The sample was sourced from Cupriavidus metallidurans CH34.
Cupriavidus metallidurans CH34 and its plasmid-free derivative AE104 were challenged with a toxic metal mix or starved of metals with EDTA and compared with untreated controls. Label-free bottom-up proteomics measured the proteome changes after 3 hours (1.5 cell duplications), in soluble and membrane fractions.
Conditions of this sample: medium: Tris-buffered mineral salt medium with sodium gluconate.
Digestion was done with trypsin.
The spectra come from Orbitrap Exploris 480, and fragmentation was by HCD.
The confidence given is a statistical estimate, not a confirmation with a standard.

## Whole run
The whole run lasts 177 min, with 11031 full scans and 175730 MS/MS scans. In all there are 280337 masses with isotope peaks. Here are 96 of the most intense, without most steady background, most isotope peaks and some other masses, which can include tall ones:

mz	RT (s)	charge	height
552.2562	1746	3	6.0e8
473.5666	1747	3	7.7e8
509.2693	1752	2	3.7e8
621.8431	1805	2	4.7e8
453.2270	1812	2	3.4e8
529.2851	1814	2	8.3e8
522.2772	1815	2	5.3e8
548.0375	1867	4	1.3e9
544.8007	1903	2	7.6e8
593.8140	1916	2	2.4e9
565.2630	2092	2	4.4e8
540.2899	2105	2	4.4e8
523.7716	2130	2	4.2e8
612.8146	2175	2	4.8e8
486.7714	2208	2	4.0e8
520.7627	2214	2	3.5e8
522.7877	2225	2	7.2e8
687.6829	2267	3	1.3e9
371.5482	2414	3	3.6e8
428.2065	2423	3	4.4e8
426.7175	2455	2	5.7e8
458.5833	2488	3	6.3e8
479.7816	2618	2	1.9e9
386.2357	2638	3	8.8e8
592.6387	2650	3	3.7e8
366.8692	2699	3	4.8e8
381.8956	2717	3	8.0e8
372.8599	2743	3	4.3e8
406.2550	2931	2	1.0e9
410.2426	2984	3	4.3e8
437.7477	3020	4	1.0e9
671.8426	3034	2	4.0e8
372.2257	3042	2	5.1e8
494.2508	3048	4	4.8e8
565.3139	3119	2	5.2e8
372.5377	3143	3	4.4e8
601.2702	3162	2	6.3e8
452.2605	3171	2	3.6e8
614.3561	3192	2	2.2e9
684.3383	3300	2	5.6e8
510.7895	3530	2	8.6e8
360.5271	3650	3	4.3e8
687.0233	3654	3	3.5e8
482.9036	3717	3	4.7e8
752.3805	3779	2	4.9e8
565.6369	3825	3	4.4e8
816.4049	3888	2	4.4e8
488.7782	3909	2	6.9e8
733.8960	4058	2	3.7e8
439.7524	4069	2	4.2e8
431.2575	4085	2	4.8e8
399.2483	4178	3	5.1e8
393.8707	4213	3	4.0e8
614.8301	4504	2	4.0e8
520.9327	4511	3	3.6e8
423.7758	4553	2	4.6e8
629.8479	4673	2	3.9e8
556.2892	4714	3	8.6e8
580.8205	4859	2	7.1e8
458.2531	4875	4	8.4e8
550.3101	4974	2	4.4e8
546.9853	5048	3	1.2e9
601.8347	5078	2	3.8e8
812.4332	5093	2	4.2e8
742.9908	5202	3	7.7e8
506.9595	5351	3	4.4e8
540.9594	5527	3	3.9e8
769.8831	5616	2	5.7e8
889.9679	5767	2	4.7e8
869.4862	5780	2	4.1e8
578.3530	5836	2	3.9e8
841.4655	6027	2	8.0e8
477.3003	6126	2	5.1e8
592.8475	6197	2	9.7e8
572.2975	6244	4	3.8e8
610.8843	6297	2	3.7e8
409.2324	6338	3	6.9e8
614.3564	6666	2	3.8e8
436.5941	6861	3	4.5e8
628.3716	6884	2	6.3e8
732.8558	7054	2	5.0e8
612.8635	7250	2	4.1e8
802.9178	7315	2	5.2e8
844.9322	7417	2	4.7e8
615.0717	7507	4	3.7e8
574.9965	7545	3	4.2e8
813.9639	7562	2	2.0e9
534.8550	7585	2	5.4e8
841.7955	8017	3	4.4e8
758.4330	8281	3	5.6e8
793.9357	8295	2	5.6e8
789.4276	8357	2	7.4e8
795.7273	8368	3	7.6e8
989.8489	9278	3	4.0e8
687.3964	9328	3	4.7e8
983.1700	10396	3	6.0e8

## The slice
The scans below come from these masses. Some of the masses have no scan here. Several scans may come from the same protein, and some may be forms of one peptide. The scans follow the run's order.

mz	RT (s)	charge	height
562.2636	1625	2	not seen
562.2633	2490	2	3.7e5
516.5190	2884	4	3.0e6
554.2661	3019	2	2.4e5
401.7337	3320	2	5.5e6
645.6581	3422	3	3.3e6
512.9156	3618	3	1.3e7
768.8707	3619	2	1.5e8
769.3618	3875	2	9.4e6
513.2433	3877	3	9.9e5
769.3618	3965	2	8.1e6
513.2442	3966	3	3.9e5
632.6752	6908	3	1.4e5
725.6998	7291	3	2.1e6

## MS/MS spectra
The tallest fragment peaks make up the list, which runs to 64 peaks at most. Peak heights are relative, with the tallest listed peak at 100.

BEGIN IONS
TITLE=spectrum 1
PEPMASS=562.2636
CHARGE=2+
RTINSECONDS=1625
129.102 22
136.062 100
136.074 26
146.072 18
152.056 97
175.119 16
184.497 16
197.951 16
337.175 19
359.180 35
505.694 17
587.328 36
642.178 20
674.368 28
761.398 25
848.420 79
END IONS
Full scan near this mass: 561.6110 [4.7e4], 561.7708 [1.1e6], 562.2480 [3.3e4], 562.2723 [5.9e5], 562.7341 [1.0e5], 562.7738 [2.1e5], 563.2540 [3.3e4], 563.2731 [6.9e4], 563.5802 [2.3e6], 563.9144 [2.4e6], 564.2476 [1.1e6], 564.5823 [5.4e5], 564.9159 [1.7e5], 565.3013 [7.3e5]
Interpretation: AGM(ox)SSSPLW(ox)R - likely, 70%
Protein: Large ribosomal subunit protein uL4 (rplD, Q1LI38), if the peptide is right
Labelled peaks: 175.119 -> y1 | 359.180 -> y2-H2O | 587.328 -> y4 | 674.368 -> y5 | 761.398 -> y6 | 848.420 -> y7

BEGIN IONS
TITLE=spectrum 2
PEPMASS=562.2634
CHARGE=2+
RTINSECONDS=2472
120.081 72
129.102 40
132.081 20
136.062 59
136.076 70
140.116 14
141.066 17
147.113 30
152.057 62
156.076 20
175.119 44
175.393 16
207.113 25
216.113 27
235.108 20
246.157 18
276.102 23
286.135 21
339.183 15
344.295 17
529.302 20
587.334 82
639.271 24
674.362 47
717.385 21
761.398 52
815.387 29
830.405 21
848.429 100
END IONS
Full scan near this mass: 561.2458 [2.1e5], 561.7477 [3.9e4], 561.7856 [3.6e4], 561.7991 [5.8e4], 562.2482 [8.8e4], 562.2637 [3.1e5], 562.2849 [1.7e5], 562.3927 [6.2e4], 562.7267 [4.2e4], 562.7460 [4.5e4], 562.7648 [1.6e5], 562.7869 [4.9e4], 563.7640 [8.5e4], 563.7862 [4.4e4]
Interpretation: AGM(ox)SSSPLW(ox)R - likely, 70%
Protein: Large ribosomal subunit protein uL4 (rplD, Q1LI38), if the peptide is right
Labelled peaks: 175.119 -> y1 | 276.102 -> b3 | 587.334 -> y4 | 674.362 -> y5 | 761.398 -> y6 | 848.429 -> y7

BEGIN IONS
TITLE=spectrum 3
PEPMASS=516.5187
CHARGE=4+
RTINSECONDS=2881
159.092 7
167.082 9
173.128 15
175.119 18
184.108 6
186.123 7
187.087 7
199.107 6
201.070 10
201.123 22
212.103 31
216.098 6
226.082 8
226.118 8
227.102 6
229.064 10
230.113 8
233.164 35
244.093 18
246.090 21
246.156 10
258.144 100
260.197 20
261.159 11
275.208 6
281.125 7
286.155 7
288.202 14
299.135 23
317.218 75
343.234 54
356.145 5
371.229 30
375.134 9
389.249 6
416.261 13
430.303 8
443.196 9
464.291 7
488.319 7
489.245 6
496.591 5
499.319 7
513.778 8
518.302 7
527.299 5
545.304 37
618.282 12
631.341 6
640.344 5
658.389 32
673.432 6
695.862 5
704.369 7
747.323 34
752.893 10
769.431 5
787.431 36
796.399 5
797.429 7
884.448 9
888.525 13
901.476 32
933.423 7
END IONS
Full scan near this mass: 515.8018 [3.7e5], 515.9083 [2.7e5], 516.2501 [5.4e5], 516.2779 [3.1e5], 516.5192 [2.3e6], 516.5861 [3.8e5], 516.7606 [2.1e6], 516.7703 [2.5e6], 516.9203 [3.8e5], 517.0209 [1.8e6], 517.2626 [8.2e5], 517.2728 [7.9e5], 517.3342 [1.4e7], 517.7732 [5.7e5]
Interpretation: IFPNSPEENFSQK(cam)VNKK - possible, 40%
Protein: Large ribosomal subunit protein uL4 (rplD, Q1LI38), if the peptide is right
Labelled peaks: 233.164 -> a2 | 261.159 -> b2 | 275.208 -> y2 | 389.249 -> y3 | 488.319 -> y4 | 518.302 -> y8++ | 631.341 -> y10-NH3++ | 673.432 -> y5 | 695.862 -> y11-NH3++ | 704.369 -> y11++ | 752.893 -> y12++ | 796.399 -> y13++ | 888.525 -> y7

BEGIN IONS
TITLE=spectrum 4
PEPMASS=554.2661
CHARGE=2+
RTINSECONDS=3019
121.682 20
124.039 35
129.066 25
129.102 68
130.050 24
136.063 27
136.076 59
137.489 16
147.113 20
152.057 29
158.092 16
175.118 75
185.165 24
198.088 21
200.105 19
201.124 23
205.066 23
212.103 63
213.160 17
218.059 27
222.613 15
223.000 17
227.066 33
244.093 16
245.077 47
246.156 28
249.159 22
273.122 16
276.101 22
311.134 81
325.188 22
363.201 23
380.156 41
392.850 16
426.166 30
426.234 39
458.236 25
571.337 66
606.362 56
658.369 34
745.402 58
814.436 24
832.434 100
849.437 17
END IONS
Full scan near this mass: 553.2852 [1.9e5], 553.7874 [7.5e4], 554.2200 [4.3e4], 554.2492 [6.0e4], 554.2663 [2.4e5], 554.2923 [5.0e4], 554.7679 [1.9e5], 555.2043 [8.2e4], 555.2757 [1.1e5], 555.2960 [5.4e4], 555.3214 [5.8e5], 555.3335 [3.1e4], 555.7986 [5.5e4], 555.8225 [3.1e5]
Interpretation: AGM(ox)SSSPLWR - confident, 99%
Protein: Large ribosomal subunit protein uL4 (rplD, Q1LI38)
Labelled peaks: 129.066 -> b2 | 158.092 -> y1-NH3 | 175.118 -> y1 | 212.103 -> b3-CH4SO | 276.101 -> b3 | 571.337 -> y4 | 658.369 -> y5 | 745.402 -> y6 | 832.434 -> y7

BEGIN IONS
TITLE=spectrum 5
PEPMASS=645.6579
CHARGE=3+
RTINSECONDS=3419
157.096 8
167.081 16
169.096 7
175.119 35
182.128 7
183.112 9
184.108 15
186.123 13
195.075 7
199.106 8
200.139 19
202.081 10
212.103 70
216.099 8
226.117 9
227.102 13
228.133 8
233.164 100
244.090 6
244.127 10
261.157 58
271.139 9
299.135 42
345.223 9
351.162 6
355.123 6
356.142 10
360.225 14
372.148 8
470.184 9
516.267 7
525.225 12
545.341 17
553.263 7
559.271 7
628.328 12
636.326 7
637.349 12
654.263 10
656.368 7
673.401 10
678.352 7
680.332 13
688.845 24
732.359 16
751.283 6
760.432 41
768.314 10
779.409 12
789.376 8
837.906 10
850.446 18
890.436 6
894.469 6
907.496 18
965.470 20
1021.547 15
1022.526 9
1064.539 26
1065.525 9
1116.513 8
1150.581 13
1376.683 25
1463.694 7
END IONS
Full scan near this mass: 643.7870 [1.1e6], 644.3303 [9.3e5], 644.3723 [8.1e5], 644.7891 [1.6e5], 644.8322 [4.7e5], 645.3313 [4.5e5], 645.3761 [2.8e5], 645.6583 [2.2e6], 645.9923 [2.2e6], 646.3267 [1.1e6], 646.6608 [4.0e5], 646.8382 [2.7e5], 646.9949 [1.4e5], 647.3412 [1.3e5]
Interpretation: IFPNSPEENFSQK(cam)VNK - probable, 90%
Protein: Large ribosomal subunit protein uL4 (rplD, Q1LI38)
Labelled peaks: 184.108 -> internal PN-CO | 199.106 -> internal PE-CO | 202.081 -> internal NS | 212.103 -> internal PN | 216.099 -> internal SQ | 227.102 -> internal PE | 233.164 -> a2 | 244.090 -> internal EN | 244.127 -> y2-NH3 | 261.157 -> b2 | 299.135 -> internal PNS | 360.225 -> y3 | 470.184 -> internal PEEN | 545.341 -> y4 | 656.368 -> y5-NH3 | 673.401 -> y5 | 680.332 -> y11-NH3++ | 688.845 -> y11++ | 732.359 -> y12++ | 760.432 -> y6 | 789.376 -> y13++ | 837.906 -> b14++ | 907.496 -> y7 | 1021.547 -> y8 | 1150.581 -> y9 | 1376.683 -> y11 | 1463.694 -> y12

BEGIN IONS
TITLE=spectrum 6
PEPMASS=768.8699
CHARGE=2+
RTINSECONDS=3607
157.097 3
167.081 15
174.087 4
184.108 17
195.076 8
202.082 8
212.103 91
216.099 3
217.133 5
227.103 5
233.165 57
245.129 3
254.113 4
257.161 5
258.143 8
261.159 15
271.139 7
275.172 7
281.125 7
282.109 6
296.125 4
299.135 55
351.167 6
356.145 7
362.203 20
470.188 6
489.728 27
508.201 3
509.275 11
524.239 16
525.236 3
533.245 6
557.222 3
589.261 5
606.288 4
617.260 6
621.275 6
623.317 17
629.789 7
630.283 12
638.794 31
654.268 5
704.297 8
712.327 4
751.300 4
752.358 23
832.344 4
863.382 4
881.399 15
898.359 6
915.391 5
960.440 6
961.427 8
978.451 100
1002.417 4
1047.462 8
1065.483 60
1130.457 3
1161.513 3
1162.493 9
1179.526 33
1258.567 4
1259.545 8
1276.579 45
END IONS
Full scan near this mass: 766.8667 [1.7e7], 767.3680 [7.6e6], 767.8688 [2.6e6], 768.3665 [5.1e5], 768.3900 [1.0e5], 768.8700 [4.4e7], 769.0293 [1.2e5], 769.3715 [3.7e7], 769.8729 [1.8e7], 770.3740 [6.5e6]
Compared with scan 5, the neutral mass is about 398.23 Da lighter. Recurring here: that scan's b2. Shifted by that mass: scan 5's y5 to 275.172 (y2 here), y6 to 362.203 (y3 here), y7 to 509.275 (y4 here), y8 to 623.317 (y5 here), y9 to 752.358 (y6 here).
Interpretation: IFPNSPEENFSQK - confident, 99%
Protein: Large ribosomal subunit protein uL4 (rplD, Q1LI38)
Labelled peaks: 174.087 -> internal NS-CO | 184.108 -> internal PN-CO | 202.082 -> internal NS | 212.103 -> internal PN | 216.099 -> internal SQ | 217.133 -> internal FP-CO | 227.103 -> internal PE | 233.165 -> a2 | 245.129 -> internal FP | 257.161 -> y2-H2O | 258.143 -> y2-NH3 | 261.159 -> b2 | 275.172 -> y2 | 281.125 -> internal PNS-H2O | 299.135 -> internal PNS | 356.145 -> internal PEE | 362.203 -> y3 | 470.188 -> internal PEEN | 489.728 -> y8++ | 509.275 -> y4 | 524.239 -> y9-H2O++ | 533.245 -> y9++ | 606.288 -> y5-NH3 | 617.260 -> internal PEENF | 623.317 -> y5 | 629.789 -> y11-H2O++ | 630.283 -> y11-NH3++ | 638.794 -> y11++ | 654.268 -> internal PNSPEE | 712.327 -> y12++ | 752.358 -> y6 | 863.382 -> y7-H2O | 881.399 -> y7 | 960.440 -> y8-H2O | 961.427 -> y8-NH3 | 978.451 -> y8 | 1065.483 -> y9 | 1161.513 -> y10-H2O | 1162.493 -> y10-NH3 | 1179.526 -> y10 | 1258.567 -> y11-H2O | 1259.545 -> y11-NH3 | 1276.579 -> y11

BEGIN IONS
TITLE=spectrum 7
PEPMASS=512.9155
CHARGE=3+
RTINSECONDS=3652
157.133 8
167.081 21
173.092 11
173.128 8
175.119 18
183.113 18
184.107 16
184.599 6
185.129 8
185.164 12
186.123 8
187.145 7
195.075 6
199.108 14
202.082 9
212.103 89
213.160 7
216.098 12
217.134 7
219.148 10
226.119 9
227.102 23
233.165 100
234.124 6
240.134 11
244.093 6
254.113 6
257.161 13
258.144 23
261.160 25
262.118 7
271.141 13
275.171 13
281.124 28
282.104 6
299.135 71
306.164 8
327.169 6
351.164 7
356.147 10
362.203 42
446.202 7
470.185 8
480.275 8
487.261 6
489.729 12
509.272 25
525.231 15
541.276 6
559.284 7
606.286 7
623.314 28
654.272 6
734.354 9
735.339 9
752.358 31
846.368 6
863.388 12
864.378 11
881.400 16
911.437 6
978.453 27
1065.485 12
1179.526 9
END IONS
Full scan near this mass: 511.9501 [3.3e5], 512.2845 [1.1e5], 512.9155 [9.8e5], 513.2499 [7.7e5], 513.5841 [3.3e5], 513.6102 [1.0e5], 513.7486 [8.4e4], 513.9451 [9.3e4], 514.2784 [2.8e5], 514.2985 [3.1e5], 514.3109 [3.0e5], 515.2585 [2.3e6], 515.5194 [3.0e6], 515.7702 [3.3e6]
The same neutral mass as scan 6, in a different charge state. Recurring here: that scan's y4, y5, y6, y7, y8, y8++, y9 and y10.
Interpretation: IFPNSPEENFSQK - confident, 99%
Protein: Large ribosomal subunit protein uL4 (rplD, Q1LI38)
Labelled peaks: 173.092 -> y3-NH3++ | 184.107 -> internal PN-CO | 199.108 -> internal PE-CO | 202.082 -> internal NS | 212.103 -> internal PN | 216.098 -> internal SQ | 227.102 -> internal PE | 233.165 -> a2 | 234.124 -> internal NF-CO | 244.093 -> internal EN | 257.161 -> y2-H2O | 258.144 -> y2-NH3 | 261.160 -> b2 | 262.118 -> internal NF | 275.171 -> y2 | 281.124 -> internal PNS-H2O | 299.135 -> internal PNS | 356.147 -> internal PEE | 362.203 -> y3 | 446.202 -> internal FPNS | 470.185 -> internal PEEN | 489.729 -> y8++ | 509.272 -> y4 | 525.231 -> internal PNSPE | 541.276 -> b5-H2O | 559.284 -> b5 | 606.286 -> y5-NH3 | 623.314 -> y5 | 654.272 -> internal PNSPEE | 734.354 -> y6-H2O | 752.358 -> y6 | 863.388 -> y7-H2O | 864.378 -> y7-NH3 | 881.400 -> y7 | 978.453 -> y8 | 1065.485 -> y9 | 1179.526 -> y10

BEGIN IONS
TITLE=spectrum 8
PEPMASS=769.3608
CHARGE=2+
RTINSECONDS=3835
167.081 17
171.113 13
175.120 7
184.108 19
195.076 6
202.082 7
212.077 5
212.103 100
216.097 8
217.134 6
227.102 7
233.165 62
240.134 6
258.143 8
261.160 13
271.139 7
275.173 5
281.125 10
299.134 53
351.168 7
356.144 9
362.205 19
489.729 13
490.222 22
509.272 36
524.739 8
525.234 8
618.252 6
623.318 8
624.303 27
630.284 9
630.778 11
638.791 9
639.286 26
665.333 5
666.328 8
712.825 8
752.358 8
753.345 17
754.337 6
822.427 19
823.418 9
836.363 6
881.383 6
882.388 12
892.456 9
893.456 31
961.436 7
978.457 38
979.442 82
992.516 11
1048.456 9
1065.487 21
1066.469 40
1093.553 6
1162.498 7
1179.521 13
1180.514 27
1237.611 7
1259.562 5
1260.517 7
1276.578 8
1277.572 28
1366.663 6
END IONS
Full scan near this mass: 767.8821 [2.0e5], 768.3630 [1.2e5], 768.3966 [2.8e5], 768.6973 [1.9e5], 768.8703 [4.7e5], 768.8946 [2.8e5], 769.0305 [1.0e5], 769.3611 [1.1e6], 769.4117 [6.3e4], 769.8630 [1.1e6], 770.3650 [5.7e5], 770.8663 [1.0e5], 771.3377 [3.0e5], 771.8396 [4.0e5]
Compared with scan 6, this peptide measures about 0.98 Da heavier. Recurring here: scan 6's b2, y2, y3 and y4. Shifted by that mass, divided by the ion's charge: scan 6's y5 to 624.303, y6 to 753.345, y7 to 882.388, y8 to 979.442, y8++ to 490.222.
Interpretation: IFPNSPEEN(deam)FSQK - confident, 98%
Protein: Large ribosomal subunit protein uL4 (rplD, Q1LI38)
Labelled peaks: 184.108 -> internal PN-CO | 202.082 -> internal NS | 212.103 -> internal PN | 216.097 -> internal SQ | 227.102 -> internal PE | 233.165 -> a2 | 258.143 -> y2-NH3 | 261.160 -> b2 | 275.173 -> y2 | 281.125 -> internal PNS-H2O | 299.134 -> internal PNS | 356.144 -> internal PEE | 362.205 -> y3 | 490.222 -> y8++ | 509.272 -> y4 | 524.739 -> y9-H2O++ | 525.234 -> y9-NH3++ | 624.303 -> y5 | 630.284 -> y11-H2O++ | 630.778 -> y11-NH3++ | 639.286 -> y11++ | 712.825 -> y12++ | 753.345 -> y6 | 882.388 -> y7 | 961.436 -> y8-H2O | 979.442 -> y8 | 1048.456 -> y9-H2O | 1066.469 -> y9 | 1162.498 -> y10-H2O | 1180.514 -> y10 | 1259.562 -> y11-H2O | 1277.572 -> y11

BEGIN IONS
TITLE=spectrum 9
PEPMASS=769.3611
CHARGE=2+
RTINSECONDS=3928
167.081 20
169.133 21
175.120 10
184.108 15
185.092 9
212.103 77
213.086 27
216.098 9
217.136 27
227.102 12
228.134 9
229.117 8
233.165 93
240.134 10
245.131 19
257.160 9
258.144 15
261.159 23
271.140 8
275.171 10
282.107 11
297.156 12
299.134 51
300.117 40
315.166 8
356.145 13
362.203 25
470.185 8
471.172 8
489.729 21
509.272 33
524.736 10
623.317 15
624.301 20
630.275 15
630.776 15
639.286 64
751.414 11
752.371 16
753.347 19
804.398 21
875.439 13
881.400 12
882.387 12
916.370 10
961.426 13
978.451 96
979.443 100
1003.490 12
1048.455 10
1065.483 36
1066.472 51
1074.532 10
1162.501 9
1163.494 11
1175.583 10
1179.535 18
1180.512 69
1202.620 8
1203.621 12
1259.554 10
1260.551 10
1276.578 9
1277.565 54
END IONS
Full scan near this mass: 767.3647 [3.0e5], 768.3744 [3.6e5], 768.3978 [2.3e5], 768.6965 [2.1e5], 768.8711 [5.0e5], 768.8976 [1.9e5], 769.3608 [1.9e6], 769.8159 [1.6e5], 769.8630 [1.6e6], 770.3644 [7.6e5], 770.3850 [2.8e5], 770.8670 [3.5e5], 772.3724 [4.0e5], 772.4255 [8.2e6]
The same precursor as scan 8, but 2 min later. A modification may sit on another residue here, which would move the fragments between the two sites. The peaks in common include that scan's b2, y2, y3, y4, y10, y11 and y11++.
Interpretation: IFPN(deam)SPEENFSQK - likely, 70%; else IFPNSPEEN(deam)FSQK - unlikely, 20%
The fragments leave the site open.
Protein: Large ribosomal subunit protein uL4 (rplD, Q1LI38)
Labelled peaks, taking the likeliest candidate: 167.081 -> internal SP-H2O | 185.092 -> internal SP | 213.086 -> internal PN(deam) | 216.098 -> internal SQ | 227.102 -> internal PE | 233.165 -> a2 | 257.160 -> y2-H2O | 258.144 -> y2-NH3 | 261.159 -> b2 | 275.171 -> y2 | 282.107 -> internal PN(deam)S-H2O | 300.117 -> internal PN(deam)S | 356.145 -> internal PEE | 362.203 -> y3 | 470.185 -> internal PEEN | 489.729 -> y8++ | 509.272 -> y4 | 524.736 -> y9-NH3++ | 623.317 -> y5 | 630.275 -> y11-H2O++ | 630.776 -> y11-NH3++ | 639.286 -> y11++ | 881.400 -> y7 | 961.426 -> y8-NH3 | 978.451 -> y8 | 1048.455 -> y9-NH3 | 1065.483 -> y9 | 1162.501 -> y10-H2O | 1163.494 -> y10-NH3 | 1180.512 -> y10 | 1259.554 -> y11-H2O | 1260.551 -> y11-H2O 13C | 1277.565 -> y11

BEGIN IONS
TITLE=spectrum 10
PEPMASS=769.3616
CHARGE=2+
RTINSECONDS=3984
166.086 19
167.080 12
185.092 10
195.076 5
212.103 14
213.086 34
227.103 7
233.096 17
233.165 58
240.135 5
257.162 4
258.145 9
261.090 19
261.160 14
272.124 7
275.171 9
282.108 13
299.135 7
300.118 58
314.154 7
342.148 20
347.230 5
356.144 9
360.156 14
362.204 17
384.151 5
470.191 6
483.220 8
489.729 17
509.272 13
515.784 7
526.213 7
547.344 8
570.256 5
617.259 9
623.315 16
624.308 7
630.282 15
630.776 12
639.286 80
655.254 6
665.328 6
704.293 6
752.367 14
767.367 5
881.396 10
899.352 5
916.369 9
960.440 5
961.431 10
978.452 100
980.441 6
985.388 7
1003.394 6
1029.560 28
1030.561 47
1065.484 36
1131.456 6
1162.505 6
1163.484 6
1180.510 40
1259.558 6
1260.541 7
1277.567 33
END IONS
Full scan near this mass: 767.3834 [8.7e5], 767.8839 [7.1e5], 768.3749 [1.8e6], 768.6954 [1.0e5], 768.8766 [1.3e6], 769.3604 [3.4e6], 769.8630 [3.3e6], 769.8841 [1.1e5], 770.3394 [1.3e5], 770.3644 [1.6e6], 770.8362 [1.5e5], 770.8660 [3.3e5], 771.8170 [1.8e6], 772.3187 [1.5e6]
Same precursor as scan 8, but 2 min later. A modification may sit on another residue here, which would move the fragments between the two sites. Shared peaks include that scan's b2, y2, y3, y4, y10, y11 and y11++.
Interpretation: IFPN(deam)SPEENFSQK - confident, 99%
Protein: Large ribosomal subunit protein uL4 (rplD, Q1LI38)
Labelled peaks: 167.080 -> internal SP-H2O | 185.092 -> internal SP | 213.086 -> internal PN(deam) | 227.103 -> internal PE | 233.165 -> a2 | 257.162 -> y2-H2O | 258.145 -> y2-NH3 | 261.160 -> b2 | 275.171 -> y2 | 282.108 -> internal PN(deam)S-H2O | 300.118 -> internal PN(deam)S | 356.144 -> internal PEE | 360.156 -> internal FPN(deam) | 362.204 -> y3 | 470.191 -> internal PEEN | 489.729 -> y8++ | 509.272 -> y4 | 526.213 -> internal PN(deam)SPE | 617.259 -> internal PEENF | 623.315 -> y5 | 630.282 -> y11-H2O++ | 630.776 -> y11-NH3++ | 639.286 -> y11++ | 655.254 -> internal PN(deam)SPEE | 704.293 -> internal PEENFS | 881.396 -> y7 | 960.440 -> y8-H2O | 961.431 -> y8-NH3 | 978.452 -> y8 | 1065.484 -> y9 | 1162.505 -> y10-H2O | 1163.484 -> y10-NH3 | 1180.510 -> y10 | 1259.558 -> y11-H2O | 1260.541 -> y11-NH3 | 1277.567 -> y11

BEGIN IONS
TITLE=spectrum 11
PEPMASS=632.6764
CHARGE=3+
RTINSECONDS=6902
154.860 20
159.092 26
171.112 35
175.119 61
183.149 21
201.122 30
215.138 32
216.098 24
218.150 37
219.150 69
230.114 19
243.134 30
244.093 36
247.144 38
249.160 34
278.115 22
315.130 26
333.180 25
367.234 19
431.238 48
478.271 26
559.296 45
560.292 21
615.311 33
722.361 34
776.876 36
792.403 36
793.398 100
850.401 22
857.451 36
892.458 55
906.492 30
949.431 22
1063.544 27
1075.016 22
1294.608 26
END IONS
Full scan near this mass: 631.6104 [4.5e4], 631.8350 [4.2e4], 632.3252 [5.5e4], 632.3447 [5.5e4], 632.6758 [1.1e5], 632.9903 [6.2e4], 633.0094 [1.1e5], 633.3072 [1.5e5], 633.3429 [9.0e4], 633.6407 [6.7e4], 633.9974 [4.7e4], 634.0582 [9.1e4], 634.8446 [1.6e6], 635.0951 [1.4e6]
Interpretation: NEALVHQIVVAYQANAR - confident, 99%
Protein: Large ribosomal subunit protein uL4 (rplD, Q1LI38)
Labelled peaks: 175.119 -> y1 | 216.098 -> a2 | 244.093 -> b2 | 315.130 -> b3 | 431.238 -> y4 | 559.296 -> y5 | 722.361 -> y6 | 792.403 -> b7 | 793.398 -> y7

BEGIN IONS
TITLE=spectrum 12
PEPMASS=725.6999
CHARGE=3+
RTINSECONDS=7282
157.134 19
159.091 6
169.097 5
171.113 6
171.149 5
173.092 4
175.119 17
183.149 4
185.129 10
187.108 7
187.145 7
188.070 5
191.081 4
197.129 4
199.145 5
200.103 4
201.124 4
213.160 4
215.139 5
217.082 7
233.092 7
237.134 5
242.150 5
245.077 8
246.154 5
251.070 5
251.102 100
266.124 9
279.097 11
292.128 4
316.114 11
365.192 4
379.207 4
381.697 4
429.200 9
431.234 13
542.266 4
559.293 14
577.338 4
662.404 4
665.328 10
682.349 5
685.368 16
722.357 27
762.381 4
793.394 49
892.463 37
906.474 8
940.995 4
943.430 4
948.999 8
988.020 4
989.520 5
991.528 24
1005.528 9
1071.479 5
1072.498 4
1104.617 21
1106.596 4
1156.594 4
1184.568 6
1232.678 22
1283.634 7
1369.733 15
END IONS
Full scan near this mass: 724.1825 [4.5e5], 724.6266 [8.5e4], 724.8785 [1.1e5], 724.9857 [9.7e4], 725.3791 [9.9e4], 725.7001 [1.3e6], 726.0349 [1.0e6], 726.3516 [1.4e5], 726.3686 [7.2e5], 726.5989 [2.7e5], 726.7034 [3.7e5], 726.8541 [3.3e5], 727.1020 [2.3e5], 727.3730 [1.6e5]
Compared with scan 11, the neutral mass is about 279.07 Da heavier. Recurring here: that scan's y1, y4, y5, y6 and y7. Moved by the same mass: scan 11's b7 to 1071.479 (b9 here).
Interpretation: DYN(deam)EALVHQIVVAYQANAR - probable, 95%
Protein: Large ribosomal subunit protein uL4 (rplD, Q1LI38)
Labelled peaks: 157.134 -> internal AL-CO | 171.113 -> internal VA | 171.149 -> internal VV-CO | 175.119 -> y1 | 185.129 -> internal AL | 199.145 -> internal VV | 200.103 -> internal QA | 213.160 -> internal LV | 217.082 -> internal N(deam)E-CO | 237.134 -> internal VH | 242.150 -> internal QI | 245.077 -> internal N(deam)E | 246.154 -> y2 | 251.102 -> a2 | 266.124 -> internal HQ | 279.097 -> b2 | 292.128 -> internal YQ | 316.114 -> internal N(deam)EA | 365.192 -> internal VHQ | 379.207 -> internal HQI | 429.200 -> internal N(deam)EAL | 431.234 -> y4 | 542.266 -> y5-NH3 | 559.293 -> y5 | 685.368 -> y12++ | 722.357 -> y6 | 793.394 -> y7 | 892.463 -> y8 | 948.999 -> y17++ | 991.528 -> y9 | 1071.479 -> b9 | 1104.617 -> y10 | 1184.568 -> b10 | 1232.678 -> y11 | 1283.634 -> b11 | 1369.733 -> y12

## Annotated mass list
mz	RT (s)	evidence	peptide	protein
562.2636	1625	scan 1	AGM(ox)SSSPLW(ox)R (uncertain)	rplD, if the peptide is right
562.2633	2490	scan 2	AGM(ox)SSSPLW(ox)R (uncertain)	rplD, if the peptide is right
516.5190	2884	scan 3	IFPNSPEENFSQK(cam)VNKK (only a guess)	rplD, if the peptide is right
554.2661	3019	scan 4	AGM(ox)SSSPLWR	rplD
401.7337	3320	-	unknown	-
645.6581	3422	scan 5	IFPNSPEENFSQK(cam)VNK	rplD
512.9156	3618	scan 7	IFPNSPEENFSQK	rplD
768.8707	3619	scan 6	IFPNSPEENFSQK	rplD
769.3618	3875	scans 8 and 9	IFPNSPEEN(deam)FSQK	rplD
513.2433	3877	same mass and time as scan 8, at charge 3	IFPNSPEEN(deam)FSQK	rplD
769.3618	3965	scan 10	IFPN(deam)SPEENFSQK	rplD
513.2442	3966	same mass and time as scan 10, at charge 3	IFPN(deam)SPEENFSQK	rplD
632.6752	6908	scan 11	NEALVHQIVVAYQANAR	rplD
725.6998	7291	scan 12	DYN(deam)EALVHQIVVAYQANAR	rplD

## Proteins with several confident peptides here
- Scans 4, 5, 6, 7, 8, 9, 10, 11 and 12: 5 peptides of Large ribosomal subunit protein uL4 (rplD, Q1LI38). These scans cover residues 26-44, 74-83 and 88-103 of its 206 residues. Scans 1, 2 and 3 may belong here too.